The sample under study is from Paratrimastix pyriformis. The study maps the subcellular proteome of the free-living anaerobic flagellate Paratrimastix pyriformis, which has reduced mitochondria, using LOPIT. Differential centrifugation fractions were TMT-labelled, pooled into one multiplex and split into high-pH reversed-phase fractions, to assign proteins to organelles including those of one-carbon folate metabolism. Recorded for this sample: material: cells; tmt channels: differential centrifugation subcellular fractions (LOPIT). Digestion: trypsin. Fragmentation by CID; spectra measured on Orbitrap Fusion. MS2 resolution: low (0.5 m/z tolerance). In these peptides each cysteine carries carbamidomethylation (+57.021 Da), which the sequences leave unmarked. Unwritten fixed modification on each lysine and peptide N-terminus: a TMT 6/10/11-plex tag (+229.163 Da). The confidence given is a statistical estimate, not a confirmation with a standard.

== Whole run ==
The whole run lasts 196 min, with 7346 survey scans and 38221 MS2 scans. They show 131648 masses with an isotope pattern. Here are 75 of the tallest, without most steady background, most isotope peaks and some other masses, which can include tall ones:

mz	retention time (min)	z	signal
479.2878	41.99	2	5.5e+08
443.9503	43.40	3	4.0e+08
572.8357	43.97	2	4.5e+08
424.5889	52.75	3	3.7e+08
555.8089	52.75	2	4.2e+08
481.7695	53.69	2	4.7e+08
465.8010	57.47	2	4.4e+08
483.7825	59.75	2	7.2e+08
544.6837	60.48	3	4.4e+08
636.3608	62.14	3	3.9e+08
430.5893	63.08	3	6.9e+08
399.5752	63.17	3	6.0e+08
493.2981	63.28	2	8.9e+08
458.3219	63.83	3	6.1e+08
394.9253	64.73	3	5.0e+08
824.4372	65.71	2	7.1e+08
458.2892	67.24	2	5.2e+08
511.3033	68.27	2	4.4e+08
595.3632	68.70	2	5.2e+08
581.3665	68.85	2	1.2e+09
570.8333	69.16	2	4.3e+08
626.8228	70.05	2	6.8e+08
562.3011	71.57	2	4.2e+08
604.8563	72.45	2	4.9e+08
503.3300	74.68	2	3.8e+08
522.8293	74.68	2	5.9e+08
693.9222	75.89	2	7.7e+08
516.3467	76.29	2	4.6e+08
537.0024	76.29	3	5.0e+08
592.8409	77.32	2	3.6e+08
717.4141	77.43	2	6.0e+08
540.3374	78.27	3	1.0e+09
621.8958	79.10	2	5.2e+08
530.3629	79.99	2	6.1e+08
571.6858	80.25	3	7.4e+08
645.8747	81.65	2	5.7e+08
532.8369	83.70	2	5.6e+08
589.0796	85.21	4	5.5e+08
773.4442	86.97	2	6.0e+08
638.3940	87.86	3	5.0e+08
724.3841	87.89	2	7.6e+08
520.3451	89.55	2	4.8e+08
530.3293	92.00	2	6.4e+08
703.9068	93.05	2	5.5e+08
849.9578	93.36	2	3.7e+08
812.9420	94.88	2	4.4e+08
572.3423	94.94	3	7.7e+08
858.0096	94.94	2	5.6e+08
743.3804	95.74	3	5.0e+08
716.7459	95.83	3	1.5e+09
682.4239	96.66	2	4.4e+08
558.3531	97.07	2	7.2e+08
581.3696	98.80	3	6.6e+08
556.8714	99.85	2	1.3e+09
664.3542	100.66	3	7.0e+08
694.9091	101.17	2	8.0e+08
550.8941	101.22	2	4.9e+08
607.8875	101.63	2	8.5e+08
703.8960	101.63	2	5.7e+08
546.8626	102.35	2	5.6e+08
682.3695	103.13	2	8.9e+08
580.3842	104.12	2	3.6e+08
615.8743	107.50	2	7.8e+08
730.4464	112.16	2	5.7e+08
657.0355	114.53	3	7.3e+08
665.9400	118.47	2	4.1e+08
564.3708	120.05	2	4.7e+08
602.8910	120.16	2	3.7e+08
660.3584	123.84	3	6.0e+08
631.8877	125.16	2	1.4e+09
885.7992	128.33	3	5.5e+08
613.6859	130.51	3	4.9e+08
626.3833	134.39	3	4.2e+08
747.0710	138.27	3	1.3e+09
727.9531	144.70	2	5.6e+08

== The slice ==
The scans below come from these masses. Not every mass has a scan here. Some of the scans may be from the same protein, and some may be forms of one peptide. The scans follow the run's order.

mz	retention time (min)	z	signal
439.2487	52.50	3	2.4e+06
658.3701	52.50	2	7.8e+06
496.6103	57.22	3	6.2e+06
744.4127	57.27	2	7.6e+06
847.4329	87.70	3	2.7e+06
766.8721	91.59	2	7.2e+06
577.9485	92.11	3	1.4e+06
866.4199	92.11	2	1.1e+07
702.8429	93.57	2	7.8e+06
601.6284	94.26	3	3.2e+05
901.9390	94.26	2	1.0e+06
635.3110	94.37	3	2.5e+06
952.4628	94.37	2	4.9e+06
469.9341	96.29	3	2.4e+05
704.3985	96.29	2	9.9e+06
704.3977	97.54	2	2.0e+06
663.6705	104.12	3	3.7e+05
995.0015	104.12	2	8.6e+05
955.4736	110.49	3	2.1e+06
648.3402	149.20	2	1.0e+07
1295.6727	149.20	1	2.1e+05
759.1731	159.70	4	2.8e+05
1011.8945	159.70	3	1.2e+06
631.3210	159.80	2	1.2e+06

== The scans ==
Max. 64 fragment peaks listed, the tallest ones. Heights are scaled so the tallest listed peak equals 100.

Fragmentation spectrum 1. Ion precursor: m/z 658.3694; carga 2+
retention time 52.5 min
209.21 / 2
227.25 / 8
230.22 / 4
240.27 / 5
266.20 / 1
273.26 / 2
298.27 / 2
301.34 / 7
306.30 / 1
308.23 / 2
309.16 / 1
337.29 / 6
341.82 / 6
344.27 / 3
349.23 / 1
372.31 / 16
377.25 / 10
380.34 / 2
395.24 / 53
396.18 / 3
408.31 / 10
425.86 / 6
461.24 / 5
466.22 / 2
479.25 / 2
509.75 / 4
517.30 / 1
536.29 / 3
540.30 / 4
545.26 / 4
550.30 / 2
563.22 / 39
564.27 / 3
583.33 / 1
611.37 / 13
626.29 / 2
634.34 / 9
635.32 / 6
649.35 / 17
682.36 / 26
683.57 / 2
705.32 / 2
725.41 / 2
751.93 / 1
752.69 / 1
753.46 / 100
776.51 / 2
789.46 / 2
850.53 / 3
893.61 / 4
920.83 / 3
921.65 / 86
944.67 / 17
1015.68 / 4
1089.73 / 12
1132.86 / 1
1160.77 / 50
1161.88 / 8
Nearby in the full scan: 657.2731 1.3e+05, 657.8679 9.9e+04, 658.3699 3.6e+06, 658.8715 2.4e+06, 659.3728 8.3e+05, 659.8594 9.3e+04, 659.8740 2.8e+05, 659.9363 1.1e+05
First choice: AAPAAAAPAPAAH - 99%
Annotated peaks: y2 +AH 227.25; y3 +A 298.27; y4 +P 395.24; y5 +A 466.22; y6 +P 563.22; y7 +A 634.34; y8 +A 705.32; y9 +A 776.51; y11 +PA 944.67; y12 +A 1015.68; b1 +A 301.34; b2 +A 372.31; b4 +PA 540.30; b5 +A 611.37; b6 +A 682.36; b7 +A 753.46; b8 +P 850.53; b9 +A 921.65; b11 +PA 1089.73; b12 +A 1160.77; y4-H2O 377.25; a1 273.26; a2 344.27; a9 893.61; parent-H2O++ 649.35; y4 M+1 396.18; y6 M+1 564.27; b12 M+1 1161.88

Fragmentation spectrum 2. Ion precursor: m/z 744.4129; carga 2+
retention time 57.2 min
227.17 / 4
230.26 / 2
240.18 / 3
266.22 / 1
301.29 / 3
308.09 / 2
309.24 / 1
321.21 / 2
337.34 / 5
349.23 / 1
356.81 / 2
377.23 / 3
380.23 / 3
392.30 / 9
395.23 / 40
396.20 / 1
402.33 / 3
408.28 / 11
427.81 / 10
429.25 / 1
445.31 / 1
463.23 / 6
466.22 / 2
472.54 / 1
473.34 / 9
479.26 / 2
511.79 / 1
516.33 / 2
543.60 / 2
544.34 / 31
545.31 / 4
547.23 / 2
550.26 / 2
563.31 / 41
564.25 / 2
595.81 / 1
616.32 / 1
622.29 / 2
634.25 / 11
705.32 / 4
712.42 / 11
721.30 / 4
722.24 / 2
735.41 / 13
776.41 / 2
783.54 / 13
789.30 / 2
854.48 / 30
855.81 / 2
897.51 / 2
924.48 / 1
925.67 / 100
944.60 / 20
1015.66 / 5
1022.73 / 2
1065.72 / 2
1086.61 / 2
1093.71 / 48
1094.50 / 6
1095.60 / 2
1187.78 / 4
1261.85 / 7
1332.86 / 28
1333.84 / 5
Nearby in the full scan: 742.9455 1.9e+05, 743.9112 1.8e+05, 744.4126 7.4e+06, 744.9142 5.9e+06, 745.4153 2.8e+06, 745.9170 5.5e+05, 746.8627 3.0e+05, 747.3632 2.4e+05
Relative to scan 1, this peptide measures about 172.09 Da heavier. Shared peaks include that scan's y2, y4, y5, y6, y7, y8, y11 and y12. Moved by the same mass: that scan's b2 to 544.34 (b4 here), b4 to 712.42 (b6 here), b5 to 783.54 (b7 here), b6 to 854.48 (b8 here), b7 to 925.67 (b9 here).
First choice: ATAAPAAAAPAPAAH - 99%
Annotated peaks: y2 +AH 227.17; y4 +PA 395.23; y5 +A 466.22; y6 +P 563.31; y7 +A 634.25; y8 +A 705.32; y11 +PAA 944.60; y12 +A 1015.66; y13 +A 1086.61; y14 +T 1187.78; b1 +A 301.29; b2 +T 402.33; b3 +A 473.34; b4 +A 544.34; b6 +PA 712.42; b7 +A 783.54; b8 +A 854.48; b9 +A 925.67; b11 +PA 1093.71; b13 +PA 1261.85; b14 +A 1332.86; y4-H2O 377.23; a11 1065.72; parent-H2O++ 735.41; y4 M+1 396.20; y6 M+1 564.25; b14 M+1 1333.84

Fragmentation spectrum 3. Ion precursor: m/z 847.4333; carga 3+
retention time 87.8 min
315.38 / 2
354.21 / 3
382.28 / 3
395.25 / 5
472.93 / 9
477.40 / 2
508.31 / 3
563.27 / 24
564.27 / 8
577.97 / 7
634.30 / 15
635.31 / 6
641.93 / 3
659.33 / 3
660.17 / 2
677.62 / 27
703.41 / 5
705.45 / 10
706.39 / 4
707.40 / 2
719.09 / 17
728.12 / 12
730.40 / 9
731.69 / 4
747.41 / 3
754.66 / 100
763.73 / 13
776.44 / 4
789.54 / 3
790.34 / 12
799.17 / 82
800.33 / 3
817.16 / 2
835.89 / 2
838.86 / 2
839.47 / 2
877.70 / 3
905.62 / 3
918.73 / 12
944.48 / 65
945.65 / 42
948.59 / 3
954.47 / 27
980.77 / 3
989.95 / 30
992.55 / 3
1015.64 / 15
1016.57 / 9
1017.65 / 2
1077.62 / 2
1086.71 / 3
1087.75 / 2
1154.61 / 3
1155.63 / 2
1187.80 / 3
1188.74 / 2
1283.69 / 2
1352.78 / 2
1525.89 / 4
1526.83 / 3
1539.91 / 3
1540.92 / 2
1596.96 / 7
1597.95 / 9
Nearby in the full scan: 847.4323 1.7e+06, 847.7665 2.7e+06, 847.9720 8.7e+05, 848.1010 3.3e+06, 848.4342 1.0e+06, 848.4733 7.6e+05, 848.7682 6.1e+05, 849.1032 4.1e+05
Compared with scan 2, the neutral mass is about 1052.47 Da heavier. The peaks in common include that scan's y4, y6, y7, y8, y11, y12, y13 and y14. Moved by the same mass: that scan's b3 to 1525.89 (b12 here), b4 to 1596.96 (b13 here).
First choice: NWEAPQQAQATAAPAAAAPAPAAH - 99%
Annotated peaks: y4 395.25; y6 +PA 563.27; y7 +A 634.30; y8 +A 705.45; y9 +A 776.44; y11 +PA 944.48; y11++ 472.93; y12 +A 1015.64; y12++ 508.31; y13 +A 1086.71; y14 +T 1187.80; b3 +NWE 659.33; b4 +A 730.40; b8 1154.61; b10++ +QA 677.62; b11++ +T 728.12; b12 +A 1525.89; b12++ 763.73; b13 +A 1596.96; b13++ 799.17; b16++ +PAA 918.73; b17++ +A 954.47; b18++ +A 989.95; b12-H2O++ 754.66; b18-H2O++ 980.77; b13-H2O++ or b13-NH3++ 790.34; y6 M+1 564.27; y7 M+1 635.31; b3 M+1 660.17; y8 M+1 706.39; y11 M+1 945.65; y12 M+1 1016.57; y13 M+1 1087.75; b8 M+1 1155.63; y14 M+1 1188.74; b12 M+1 1526.83; b13 M+1 1597.95

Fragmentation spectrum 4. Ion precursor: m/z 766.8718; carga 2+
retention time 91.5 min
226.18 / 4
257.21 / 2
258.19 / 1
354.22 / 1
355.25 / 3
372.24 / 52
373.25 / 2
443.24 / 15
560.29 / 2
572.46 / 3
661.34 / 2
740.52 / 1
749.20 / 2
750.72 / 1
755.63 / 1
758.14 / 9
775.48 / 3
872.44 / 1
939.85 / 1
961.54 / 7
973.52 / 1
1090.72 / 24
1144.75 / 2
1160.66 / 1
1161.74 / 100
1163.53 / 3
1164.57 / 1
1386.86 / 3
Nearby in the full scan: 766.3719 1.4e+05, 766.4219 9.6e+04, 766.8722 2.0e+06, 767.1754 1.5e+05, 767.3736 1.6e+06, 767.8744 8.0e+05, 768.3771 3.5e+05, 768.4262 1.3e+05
First choice: QMATNWEAPQQ - 99%
Annotated peaks: y3 +PQQ 372.24; y4 +A 443.24; y5 +E 572.46; b5 775.48; b6 +W 961.54; b7 +E 1090.72; b8 +A 1161.74; b10 +PQ 1386.86; y3-NH3 355.25; parent-H2O++ 758.14; y3 M+1 373.25

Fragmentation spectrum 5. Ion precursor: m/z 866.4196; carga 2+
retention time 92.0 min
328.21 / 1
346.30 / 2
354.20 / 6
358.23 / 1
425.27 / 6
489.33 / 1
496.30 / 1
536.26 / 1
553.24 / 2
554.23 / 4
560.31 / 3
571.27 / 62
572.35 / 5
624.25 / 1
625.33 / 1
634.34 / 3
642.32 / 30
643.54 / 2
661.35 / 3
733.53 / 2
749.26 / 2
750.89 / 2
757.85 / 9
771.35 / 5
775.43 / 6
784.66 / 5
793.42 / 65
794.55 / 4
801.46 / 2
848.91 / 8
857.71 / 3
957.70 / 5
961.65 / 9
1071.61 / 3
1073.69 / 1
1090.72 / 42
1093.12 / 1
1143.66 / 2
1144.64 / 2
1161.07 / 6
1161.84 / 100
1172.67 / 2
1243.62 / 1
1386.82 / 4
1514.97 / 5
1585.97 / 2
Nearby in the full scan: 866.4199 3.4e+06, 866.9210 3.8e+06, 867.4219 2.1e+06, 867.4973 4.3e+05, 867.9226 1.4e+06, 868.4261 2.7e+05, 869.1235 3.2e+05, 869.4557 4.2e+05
Relative to scan 4, this peptide measures about 199.10 Da heavier. Recurring here: that scan's b5, b6, b7, b8 and b10. Shifted by that mass: that scan's y3 to 571.27 (y5 here), y4 to 642.32 (y6 here), y5 to 771.35 (y7 here).
First choice: QMATNWEAPQQAQ - 99%
Annotated peaks: y3 +QAQ 346.30; y5 +PQ 571.27; y6 +A 642.32; y7 +E 771.35; y8 +W 957.70; y9 +N 1071.61; b2 +QM 489.33; b3 +A 560.31; b4 +T 661.35; b5 +N 775.43; b6 +W 961.65; b7 +E 1090.72; b8 +A 1161.84; b10 +PQ 1386.82; b11 +Q 1514.97; y5-H2O 553.24; y5-NH3 554.23; b8-H2O 1143.66; parent-H2O++ 857.71; y5 M+1 572.35

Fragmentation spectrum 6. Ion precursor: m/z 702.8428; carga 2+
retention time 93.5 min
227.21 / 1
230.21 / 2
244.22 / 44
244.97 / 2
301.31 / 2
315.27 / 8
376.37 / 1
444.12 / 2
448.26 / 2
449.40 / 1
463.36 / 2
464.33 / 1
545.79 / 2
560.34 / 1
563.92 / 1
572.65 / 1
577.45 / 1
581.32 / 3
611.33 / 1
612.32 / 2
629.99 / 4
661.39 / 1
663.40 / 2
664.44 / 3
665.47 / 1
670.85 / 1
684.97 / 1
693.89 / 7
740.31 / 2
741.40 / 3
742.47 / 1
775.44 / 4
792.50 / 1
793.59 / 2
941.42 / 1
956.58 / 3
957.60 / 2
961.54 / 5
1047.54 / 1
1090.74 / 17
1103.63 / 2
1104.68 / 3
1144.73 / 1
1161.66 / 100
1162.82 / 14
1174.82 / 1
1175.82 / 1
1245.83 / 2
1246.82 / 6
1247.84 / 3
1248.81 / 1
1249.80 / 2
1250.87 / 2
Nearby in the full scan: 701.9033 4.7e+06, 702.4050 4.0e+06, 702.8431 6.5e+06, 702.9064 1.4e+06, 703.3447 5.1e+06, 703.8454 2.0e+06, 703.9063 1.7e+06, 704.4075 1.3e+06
Relative to scan 4, the neutral mass is about 128.06 Da lighter. Shared peaks include scan 4's b5, b6, b7 and b8. Moved by the same mass: that scan's y3 to 244.22 (y2 here), y4 to 315.27 (y3 here).
First choice: QMATNWEAPQ - 99%
Annotated peaks: y2 +PQ 244.22; y3 +A 315.27; b5 775.44; b6 +W 961.54; b7 +E 1090.74; b8 +A 1161.66; parent-H2O++ 693.89; b8 M+1 1162.82

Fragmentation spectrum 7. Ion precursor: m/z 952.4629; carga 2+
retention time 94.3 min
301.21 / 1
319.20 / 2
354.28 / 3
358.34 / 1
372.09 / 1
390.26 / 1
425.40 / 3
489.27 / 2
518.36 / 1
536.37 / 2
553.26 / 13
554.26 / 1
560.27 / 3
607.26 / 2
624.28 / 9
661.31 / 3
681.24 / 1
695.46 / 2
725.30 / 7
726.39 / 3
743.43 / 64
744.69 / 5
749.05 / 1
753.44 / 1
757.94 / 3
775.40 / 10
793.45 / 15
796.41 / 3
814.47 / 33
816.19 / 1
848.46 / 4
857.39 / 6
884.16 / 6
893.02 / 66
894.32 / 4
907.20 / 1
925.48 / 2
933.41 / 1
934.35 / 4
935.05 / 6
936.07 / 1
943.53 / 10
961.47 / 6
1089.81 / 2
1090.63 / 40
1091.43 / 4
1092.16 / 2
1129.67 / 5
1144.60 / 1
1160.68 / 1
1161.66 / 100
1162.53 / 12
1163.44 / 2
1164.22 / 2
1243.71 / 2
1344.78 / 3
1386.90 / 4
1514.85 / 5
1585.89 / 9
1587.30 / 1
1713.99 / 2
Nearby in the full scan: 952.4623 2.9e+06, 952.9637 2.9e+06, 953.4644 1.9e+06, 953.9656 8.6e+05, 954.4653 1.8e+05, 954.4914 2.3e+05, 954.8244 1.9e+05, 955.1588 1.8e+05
Against scan 5, this peptide measures about 172.09 Da heavier. Recurring here: scan 5's b3, b4, b5, b6, b7, b8, b10 and b11. Shifted by that mass: scan 5's y3 to 518.36 (y5 here), y5 to 743.43 (y7 here), y6 to 814.47 (y8 here), y8 to 1129.67 (y10 here).
First choice: QMATNWEAPQQAQAT - 99%
Annotated peaks: y4 390.26; y5 +Q 518.36; y7 +PQ 743.43; y8 +A 814.47; y10 +WE 1129.67; y12 +TN 1344.78; b1 +Q 358.34; b3 +MA 560.27; b4 +T 661.31; b5 +N 775.40; b6 +W 961.47; b7 +E 1090.63; b8 +A 1161.66; b10 +PQ 1386.90; b11 +Q 1514.85; b12 +A 1585.89; y8-H2O 796.41; y9 or b6-H2O 943.53; b8 M+1 1162.53

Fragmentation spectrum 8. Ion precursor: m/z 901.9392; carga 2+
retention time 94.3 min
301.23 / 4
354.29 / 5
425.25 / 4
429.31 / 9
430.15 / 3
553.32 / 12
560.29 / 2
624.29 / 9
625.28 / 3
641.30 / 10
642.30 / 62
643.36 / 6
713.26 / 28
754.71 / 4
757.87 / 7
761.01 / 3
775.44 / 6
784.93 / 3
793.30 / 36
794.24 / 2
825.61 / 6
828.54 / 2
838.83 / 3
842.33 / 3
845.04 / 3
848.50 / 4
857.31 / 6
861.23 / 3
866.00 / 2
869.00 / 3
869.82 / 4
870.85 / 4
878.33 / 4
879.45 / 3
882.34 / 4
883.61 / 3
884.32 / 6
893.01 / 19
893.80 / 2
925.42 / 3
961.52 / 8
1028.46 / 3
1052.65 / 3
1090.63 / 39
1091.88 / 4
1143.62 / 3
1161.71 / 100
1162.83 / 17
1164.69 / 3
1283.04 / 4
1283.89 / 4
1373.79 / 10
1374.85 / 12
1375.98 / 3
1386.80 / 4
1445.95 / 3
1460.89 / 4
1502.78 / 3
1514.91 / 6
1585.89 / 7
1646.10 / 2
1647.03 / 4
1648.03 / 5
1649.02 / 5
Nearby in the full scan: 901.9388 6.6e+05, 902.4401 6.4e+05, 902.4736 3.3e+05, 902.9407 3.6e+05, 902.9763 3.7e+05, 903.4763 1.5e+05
Against scan 5, the neutral mass is about 71.04 Da heavier. Recurring here: that scan's b3, b5, b6, b7, b8, b10 and b11. Moved by the same mass: that scan's y5 to 642.30 (y6 here), y6 to 713.26 (y7 here), y7 to 842.33 (y8 here), y8 to 1028.46 (y9 here).
First choice: QMATNWEAPQQAQA - 99%
Annotated peaks: y6 642.30; y7 +A 713.26; y8 +E 842.33; y9 +W 1028.46; b3 +QMA 560.29; b5 +TN 775.44; b6 +W 961.52; b7 +E 1090.63; b8 +A 1161.71; b10 +PQ 1386.80; b11 +Q 1514.91; b12 +A 1585.89; y6-H2O 624.29; b8-H2O 1143.62; parent-H2O++ 893.01; b8 M+1 1162.83

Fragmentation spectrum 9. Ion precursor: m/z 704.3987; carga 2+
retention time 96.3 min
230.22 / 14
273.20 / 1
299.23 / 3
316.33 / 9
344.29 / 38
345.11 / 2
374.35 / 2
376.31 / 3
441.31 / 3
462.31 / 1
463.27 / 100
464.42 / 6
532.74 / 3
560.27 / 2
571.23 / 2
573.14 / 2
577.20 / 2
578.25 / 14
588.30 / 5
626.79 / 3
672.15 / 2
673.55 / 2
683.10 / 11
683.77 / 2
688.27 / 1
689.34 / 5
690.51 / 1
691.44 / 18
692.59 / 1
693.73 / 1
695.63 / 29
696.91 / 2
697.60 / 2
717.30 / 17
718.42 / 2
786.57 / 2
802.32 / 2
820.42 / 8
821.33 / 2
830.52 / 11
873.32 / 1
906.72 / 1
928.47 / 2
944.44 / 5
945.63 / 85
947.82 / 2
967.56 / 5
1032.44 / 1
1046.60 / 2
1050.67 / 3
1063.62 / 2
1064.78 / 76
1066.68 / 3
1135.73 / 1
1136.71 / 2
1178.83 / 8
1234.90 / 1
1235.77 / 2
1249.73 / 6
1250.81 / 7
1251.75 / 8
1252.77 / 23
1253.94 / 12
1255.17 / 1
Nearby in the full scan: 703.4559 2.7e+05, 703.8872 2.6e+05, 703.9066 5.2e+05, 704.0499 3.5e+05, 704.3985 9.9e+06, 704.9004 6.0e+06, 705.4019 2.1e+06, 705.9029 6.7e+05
First choice: NPFQ(deam)LDSK - 99%
Annotated peaks: y1 +K 376.31; y2 +S 463.27; y3 +D 578.25; y4 +L 691.44; y5 +Q(deam) 820.42; y6 +F 967.56; y7 +P 1064.78; y7++ 532.74; b1 +N 344.29; b2 +P 441.31; b3 +F 588.30; b4 +Q(deam) 717.30; b5 +L 830.52; b6 +D 945.63; y4-H2O 673.55; y7-H2O 1046.60; a1 316.33; a4 689.34; parent-H2O++ 695.63; y2 M+1 464.42; y4 M+1 692.59; b4 M+1 718.42; y5 M+1 821.33

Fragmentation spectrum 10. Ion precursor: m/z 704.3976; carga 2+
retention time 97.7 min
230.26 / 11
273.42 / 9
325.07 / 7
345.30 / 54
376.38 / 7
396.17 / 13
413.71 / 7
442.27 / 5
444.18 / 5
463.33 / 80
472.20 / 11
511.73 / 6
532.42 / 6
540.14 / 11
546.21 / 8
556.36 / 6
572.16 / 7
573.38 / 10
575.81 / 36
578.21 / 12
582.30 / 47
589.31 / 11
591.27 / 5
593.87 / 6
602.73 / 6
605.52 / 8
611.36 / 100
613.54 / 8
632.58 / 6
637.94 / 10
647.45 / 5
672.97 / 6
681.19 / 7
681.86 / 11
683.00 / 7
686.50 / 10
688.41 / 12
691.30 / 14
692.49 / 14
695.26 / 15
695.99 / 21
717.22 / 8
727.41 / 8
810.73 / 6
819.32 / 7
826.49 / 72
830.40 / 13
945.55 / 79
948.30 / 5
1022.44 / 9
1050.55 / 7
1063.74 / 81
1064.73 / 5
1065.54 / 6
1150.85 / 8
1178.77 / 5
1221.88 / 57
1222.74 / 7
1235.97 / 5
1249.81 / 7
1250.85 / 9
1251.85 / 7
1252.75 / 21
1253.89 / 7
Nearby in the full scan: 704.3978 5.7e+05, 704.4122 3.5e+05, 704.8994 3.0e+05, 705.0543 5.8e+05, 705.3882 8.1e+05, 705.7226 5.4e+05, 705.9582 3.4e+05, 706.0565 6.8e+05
Same precursor as scan 9. A modification may sit on another residue here, which would move the fragments between the two sites. The peaks in common include that scan's b4, b5, b6, y1, y2, y3, y4 and y7++.
First choice: N(deam)PFQLDSK - 99%
Annotated peaks: y1 +K 376.38; y2 +S 463.33; y3 +D 578.21; y4 +L 691.30; y7 +PFQ 1063.74; y7++ 532.42; b1 +N(deam) 345.30; b2 +P 442.27; b3 +F 589.31; b4 +Q 717.22; b5 +L 830.40; b6 +D 945.55; b3-NH3 572.16; parent-H2O++ 695.26; y7 M+1 1064.73

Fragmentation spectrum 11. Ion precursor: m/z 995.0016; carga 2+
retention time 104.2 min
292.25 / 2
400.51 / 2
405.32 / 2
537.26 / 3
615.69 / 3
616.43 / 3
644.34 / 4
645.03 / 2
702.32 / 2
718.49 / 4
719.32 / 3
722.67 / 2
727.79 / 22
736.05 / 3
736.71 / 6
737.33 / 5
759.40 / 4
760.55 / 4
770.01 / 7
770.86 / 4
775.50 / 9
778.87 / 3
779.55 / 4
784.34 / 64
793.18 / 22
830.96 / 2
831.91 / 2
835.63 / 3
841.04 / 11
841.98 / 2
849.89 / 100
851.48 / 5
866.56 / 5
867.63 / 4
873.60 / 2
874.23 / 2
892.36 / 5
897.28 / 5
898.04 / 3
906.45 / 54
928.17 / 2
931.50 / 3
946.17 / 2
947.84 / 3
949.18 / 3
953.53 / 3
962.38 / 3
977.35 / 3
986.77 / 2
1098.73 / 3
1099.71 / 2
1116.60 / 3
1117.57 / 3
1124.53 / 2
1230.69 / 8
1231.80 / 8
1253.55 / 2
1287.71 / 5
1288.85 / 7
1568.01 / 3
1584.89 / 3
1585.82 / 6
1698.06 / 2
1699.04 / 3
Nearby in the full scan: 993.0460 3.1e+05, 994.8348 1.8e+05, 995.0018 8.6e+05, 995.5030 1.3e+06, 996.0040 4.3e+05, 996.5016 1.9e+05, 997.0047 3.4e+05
First choice: AVHEAESYNGPSILIC - 99%
Annotated peaks: y2 +IC 292.25; y3 +L 405.32; y6 +PSI 702.32; y7 +G 759.40; y8 +N 873.60; b6 866.56; b7 +S 953.53; b8 +Y 1116.60; b9 +N 1230.69; b10 +G 1287.71; b13 +PSI 1584.89; b13++ 793.18; b14 +L 1698.06; b14++ 849.89; b15++ +I 906.45; b8-H2O 1098.73; b12-H2O++ or b12-NH3++ 727.79; b6 M+1 867.63; b8-H2O M+1 1099.71; b8 M+1 1117.57

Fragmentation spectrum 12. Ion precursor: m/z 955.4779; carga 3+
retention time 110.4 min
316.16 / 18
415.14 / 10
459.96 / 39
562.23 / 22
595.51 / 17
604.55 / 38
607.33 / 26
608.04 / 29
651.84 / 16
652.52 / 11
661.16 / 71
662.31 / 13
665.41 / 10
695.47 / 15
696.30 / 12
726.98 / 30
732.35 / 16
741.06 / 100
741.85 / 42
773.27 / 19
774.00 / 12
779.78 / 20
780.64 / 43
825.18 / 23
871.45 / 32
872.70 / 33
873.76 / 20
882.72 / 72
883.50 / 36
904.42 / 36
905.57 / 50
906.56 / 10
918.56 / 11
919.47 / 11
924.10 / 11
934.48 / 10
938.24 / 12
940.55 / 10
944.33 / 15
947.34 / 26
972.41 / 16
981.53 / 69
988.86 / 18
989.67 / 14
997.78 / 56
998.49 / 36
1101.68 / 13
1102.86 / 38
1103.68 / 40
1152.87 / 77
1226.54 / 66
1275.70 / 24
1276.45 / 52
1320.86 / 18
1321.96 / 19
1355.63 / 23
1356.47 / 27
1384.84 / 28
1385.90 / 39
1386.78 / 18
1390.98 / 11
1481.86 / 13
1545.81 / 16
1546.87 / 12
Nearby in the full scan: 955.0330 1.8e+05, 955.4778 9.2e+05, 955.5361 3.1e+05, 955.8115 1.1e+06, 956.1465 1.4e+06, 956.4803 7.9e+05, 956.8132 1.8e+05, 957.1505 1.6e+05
First choice: SKEDTSTICPADETPIVFVCH - 99%
Annotated peaks: y2 +CH 316.16; y3 +V 415.14; y4 +F 562.23; y7 +PIV 871.45; y8 +T 972.41; y9 +E 1101.68; y12 +PAD 1384.84; y13++ +C 773.27; b4 918.56; b4++ 459.96; b7++ +TST 604.55; b8 +I 1320.86; b9++ +C 741.06; b11++ +PA 825.18; b12++ +D 882.72; b13++ +E 947.34; b14++ +T 997.78; b16++ +PI 1102.86; b20++ 1355.63; b10-H2O++ 780.64; b13-H2O++ 938.24; y5 or b8++ 661.16; b8 M+1 1321.96

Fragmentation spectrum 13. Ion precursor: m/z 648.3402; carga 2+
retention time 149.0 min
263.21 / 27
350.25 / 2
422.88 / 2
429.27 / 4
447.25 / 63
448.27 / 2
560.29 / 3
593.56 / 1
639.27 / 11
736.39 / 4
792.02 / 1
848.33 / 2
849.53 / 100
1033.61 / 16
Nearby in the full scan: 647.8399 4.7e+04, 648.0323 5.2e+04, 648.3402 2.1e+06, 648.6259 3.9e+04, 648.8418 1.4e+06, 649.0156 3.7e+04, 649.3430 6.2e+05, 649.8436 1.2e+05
First choice: EETFIPSPF - 99%
Annotated peaks: y2 +PF 263.21; y3 +S 350.25; y4 +P 447.25; y5 +I 560.29; b4 736.39; b5 +I 849.53; b7 +PS 1033.61; y4-H2O 429.27; parent-H2O++ 639.27; y4 M+1 448.27

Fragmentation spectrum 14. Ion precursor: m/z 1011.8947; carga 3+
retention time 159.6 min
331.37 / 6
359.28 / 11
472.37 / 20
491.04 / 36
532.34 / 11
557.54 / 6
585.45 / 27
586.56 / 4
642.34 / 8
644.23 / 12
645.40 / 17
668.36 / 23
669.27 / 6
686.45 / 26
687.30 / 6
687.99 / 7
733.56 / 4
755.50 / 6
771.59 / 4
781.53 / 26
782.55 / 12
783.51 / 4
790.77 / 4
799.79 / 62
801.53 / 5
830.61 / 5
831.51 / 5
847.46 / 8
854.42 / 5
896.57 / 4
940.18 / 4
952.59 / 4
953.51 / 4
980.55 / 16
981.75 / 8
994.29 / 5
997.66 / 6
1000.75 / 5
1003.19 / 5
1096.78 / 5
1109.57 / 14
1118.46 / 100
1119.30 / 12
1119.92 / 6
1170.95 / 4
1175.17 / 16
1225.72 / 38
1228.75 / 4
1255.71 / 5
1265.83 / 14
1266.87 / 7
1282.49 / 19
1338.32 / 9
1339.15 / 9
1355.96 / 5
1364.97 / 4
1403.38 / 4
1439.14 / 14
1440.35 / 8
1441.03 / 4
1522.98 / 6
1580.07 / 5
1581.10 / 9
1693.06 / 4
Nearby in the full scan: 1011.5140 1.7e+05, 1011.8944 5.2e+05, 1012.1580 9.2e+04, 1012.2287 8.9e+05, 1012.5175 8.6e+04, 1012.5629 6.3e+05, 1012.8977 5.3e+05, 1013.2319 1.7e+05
First choice: ELITIPDGSSVLGGTVGLDWFDRK - 99%
Annotated peaks: y2 +RK 532.34; y5 +WFD 980.55; y5++ 491.04; y8 +GLD 1265.83; y9 +V 1364.97; y10++ +T 733.56; y11 +G 1522.98; y12 +G 1580.07; y12++ 790.77; y13 +L 1693.06; y15++ +SV 940.18; y19++ 1118.46; y23++ 1338.32; b1 +E 359.28; b2 +L 472.37; b3 +I 585.45; b4 +T 686.45; b5 +I 799.79; y17-H2O++ 1003.19; b4-H2O 668.36; a1 331.37; a3 557.54; a5 771.59; b5-H2O or y12-H2O++ 781.53; y19-H2O++ or y19-NH3++ 1109.57; b3 M+1 586.56; b4-H2O M+1 669.27; b4 M+1 687.30; y5 M+1 981.75; y8 M+1 1266.87

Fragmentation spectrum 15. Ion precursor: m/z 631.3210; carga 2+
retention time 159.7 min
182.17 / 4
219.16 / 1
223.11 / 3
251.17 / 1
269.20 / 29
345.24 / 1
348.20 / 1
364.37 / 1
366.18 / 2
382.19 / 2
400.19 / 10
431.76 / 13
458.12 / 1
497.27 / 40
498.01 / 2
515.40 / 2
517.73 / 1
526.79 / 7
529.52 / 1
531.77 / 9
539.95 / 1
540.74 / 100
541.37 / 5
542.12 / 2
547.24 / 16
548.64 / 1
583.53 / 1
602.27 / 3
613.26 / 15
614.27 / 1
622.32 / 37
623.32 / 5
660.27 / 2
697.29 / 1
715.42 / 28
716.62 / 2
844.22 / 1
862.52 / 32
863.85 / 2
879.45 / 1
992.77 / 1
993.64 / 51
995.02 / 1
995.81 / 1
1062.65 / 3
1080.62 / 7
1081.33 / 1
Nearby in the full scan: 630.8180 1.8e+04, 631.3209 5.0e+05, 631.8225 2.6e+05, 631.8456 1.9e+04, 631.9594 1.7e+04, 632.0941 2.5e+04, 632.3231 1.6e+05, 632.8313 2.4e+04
First choice: DLGSIFMSY - 99%
Annotated peaks: y1 +Y 182.17; y2 +S 269.20; y3 +M 400.19; y4 +F 547.24; b4 602.27; b5 +I 715.42; b6 +F 862.52; b7 +M 993.64; b8 +S 1080.62; b3-H2O 497.27; b8-H2O 1062.65; parent-H2O++ 622.32

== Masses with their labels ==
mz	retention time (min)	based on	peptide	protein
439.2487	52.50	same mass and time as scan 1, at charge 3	AAPAAAAPAPAAH	Pyruvate:ferredoxin oxidoreductase (A0ABQ8UHW7)
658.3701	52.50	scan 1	AAPAAAAPAPAAH	Pyruvate:ferredoxin oxidoreductase (A0ABQ8UHW7)
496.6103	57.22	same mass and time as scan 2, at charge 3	ATAAPAAAAPAPAAH	Pyruvate:ferredoxin oxidoreductase (A0ABQ8UHW7)
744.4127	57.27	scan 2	ATAAPAAAAPAPAAH	Pyruvate:ferredoxin oxidoreductase (A0ABQ8UHW7)
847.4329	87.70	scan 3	NWEAPQQAQATAAPAAAAPAPAAH	Pyruvate:ferredoxin oxidoreductase (A0ABQ8UHW7)
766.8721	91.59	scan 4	QMATNWEAPQQ	Pyruvate:ferredoxin oxidoreductase (A0ABQ8UHW7)
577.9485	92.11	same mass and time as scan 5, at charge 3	QMATNWEAPQQAQ	Pyruvate:ferredoxin oxidoreductase (A0ABQ8UHW7)
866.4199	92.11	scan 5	QMATNWEAPQQAQ	Pyruvate:ferredoxin oxidoreductase (A0ABQ8UHW7)
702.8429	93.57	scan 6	QMATNWEAPQ	Pyruvate:ferredoxin oxidoreductase (A0ABQ8UHW7)
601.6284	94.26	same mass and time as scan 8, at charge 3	QMATNWEAPQQAQA	Pyruvate:ferredoxin oxidoreductase (A0ABQ8UHW7)
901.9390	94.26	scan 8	QMATNWEAPQQAQA	Pyruvate:ferredoxin oxidoreductase (A0ABQ8UHW7)
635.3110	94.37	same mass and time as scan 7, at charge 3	QMATNWEAPQQAQAT	Pyruvate:ferredoxin oxidoreductase (A0ABQ8UHW7)
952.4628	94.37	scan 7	QMATNWEAPQQAQAT	Pyruvate:ferredoxin oxidoreductase (A0ABQ8UHW7)
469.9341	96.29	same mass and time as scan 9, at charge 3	NPFQ(deam)LDSK	Pyruvate:ferredoxin oxidoreductase (A0ABQ8UHW7)
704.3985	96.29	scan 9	NPFQ(deam)LDSK	Pyruvate:ferredoxin oxidoreductase (A0ABQ8UHW7)
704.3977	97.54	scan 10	N(deam)PFQLDSK	Pyruvate:ferredoxin oxidoreductase (A0ABQ8UHW7)
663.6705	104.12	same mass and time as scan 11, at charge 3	AVHEAESYNGPSILIC	Pyruvate:ferredoxin oxidoreductase (A0ABQ8UHW7)
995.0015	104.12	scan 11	AVHEAESYNGPSILIC	Pyruvate:ferredoxin oxidoreductase (A0ABQ8UHW7)
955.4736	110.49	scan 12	SKEDTSTICPADETPIVFVCH	AB-hydrolase YheT (A0ABQ8UM90)
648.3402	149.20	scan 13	EETFIPSPF	AB-hydrolase YheT (A0ABQ8UM90)
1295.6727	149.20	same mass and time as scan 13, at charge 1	EETFIPSPF	AB-hydrolase YheT (A0ABQ8UM90)
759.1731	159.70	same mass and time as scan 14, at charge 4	ELITIPDGSSVLGGTVGLDWFDRK	AB-hydrolase YheT (A0ABQ8UM90)
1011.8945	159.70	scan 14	ELITIPDGSSVLGGTVGLDWFDRK	AB-hydrolase YheT (A0ABQ8UM90)
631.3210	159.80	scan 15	DLGSIFMSY	Pyruvate:ferredoxin oxidoreductase (A0ABQ8UHW7)

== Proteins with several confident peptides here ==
- Scans 1, 2, 3, 4, 5, 6, 7, 8, 9, 10, 11 and 15: 11 peptides of Pyruvate:ferredoxin oxidoreductase (PAPYR_5359, A0ABQ8UHW7). These scans cover residues 1032-1040, 1060-1075, 1119-1126 and 1173-1200 of its 1200 residues.
- Scans 12, 13 and 14: 3 peptides of AB-hydrolase YheT (PAPYR_4699, A0ABQ8UM90). These scans cover residues 46-54 and 84-128 of its 391 residues.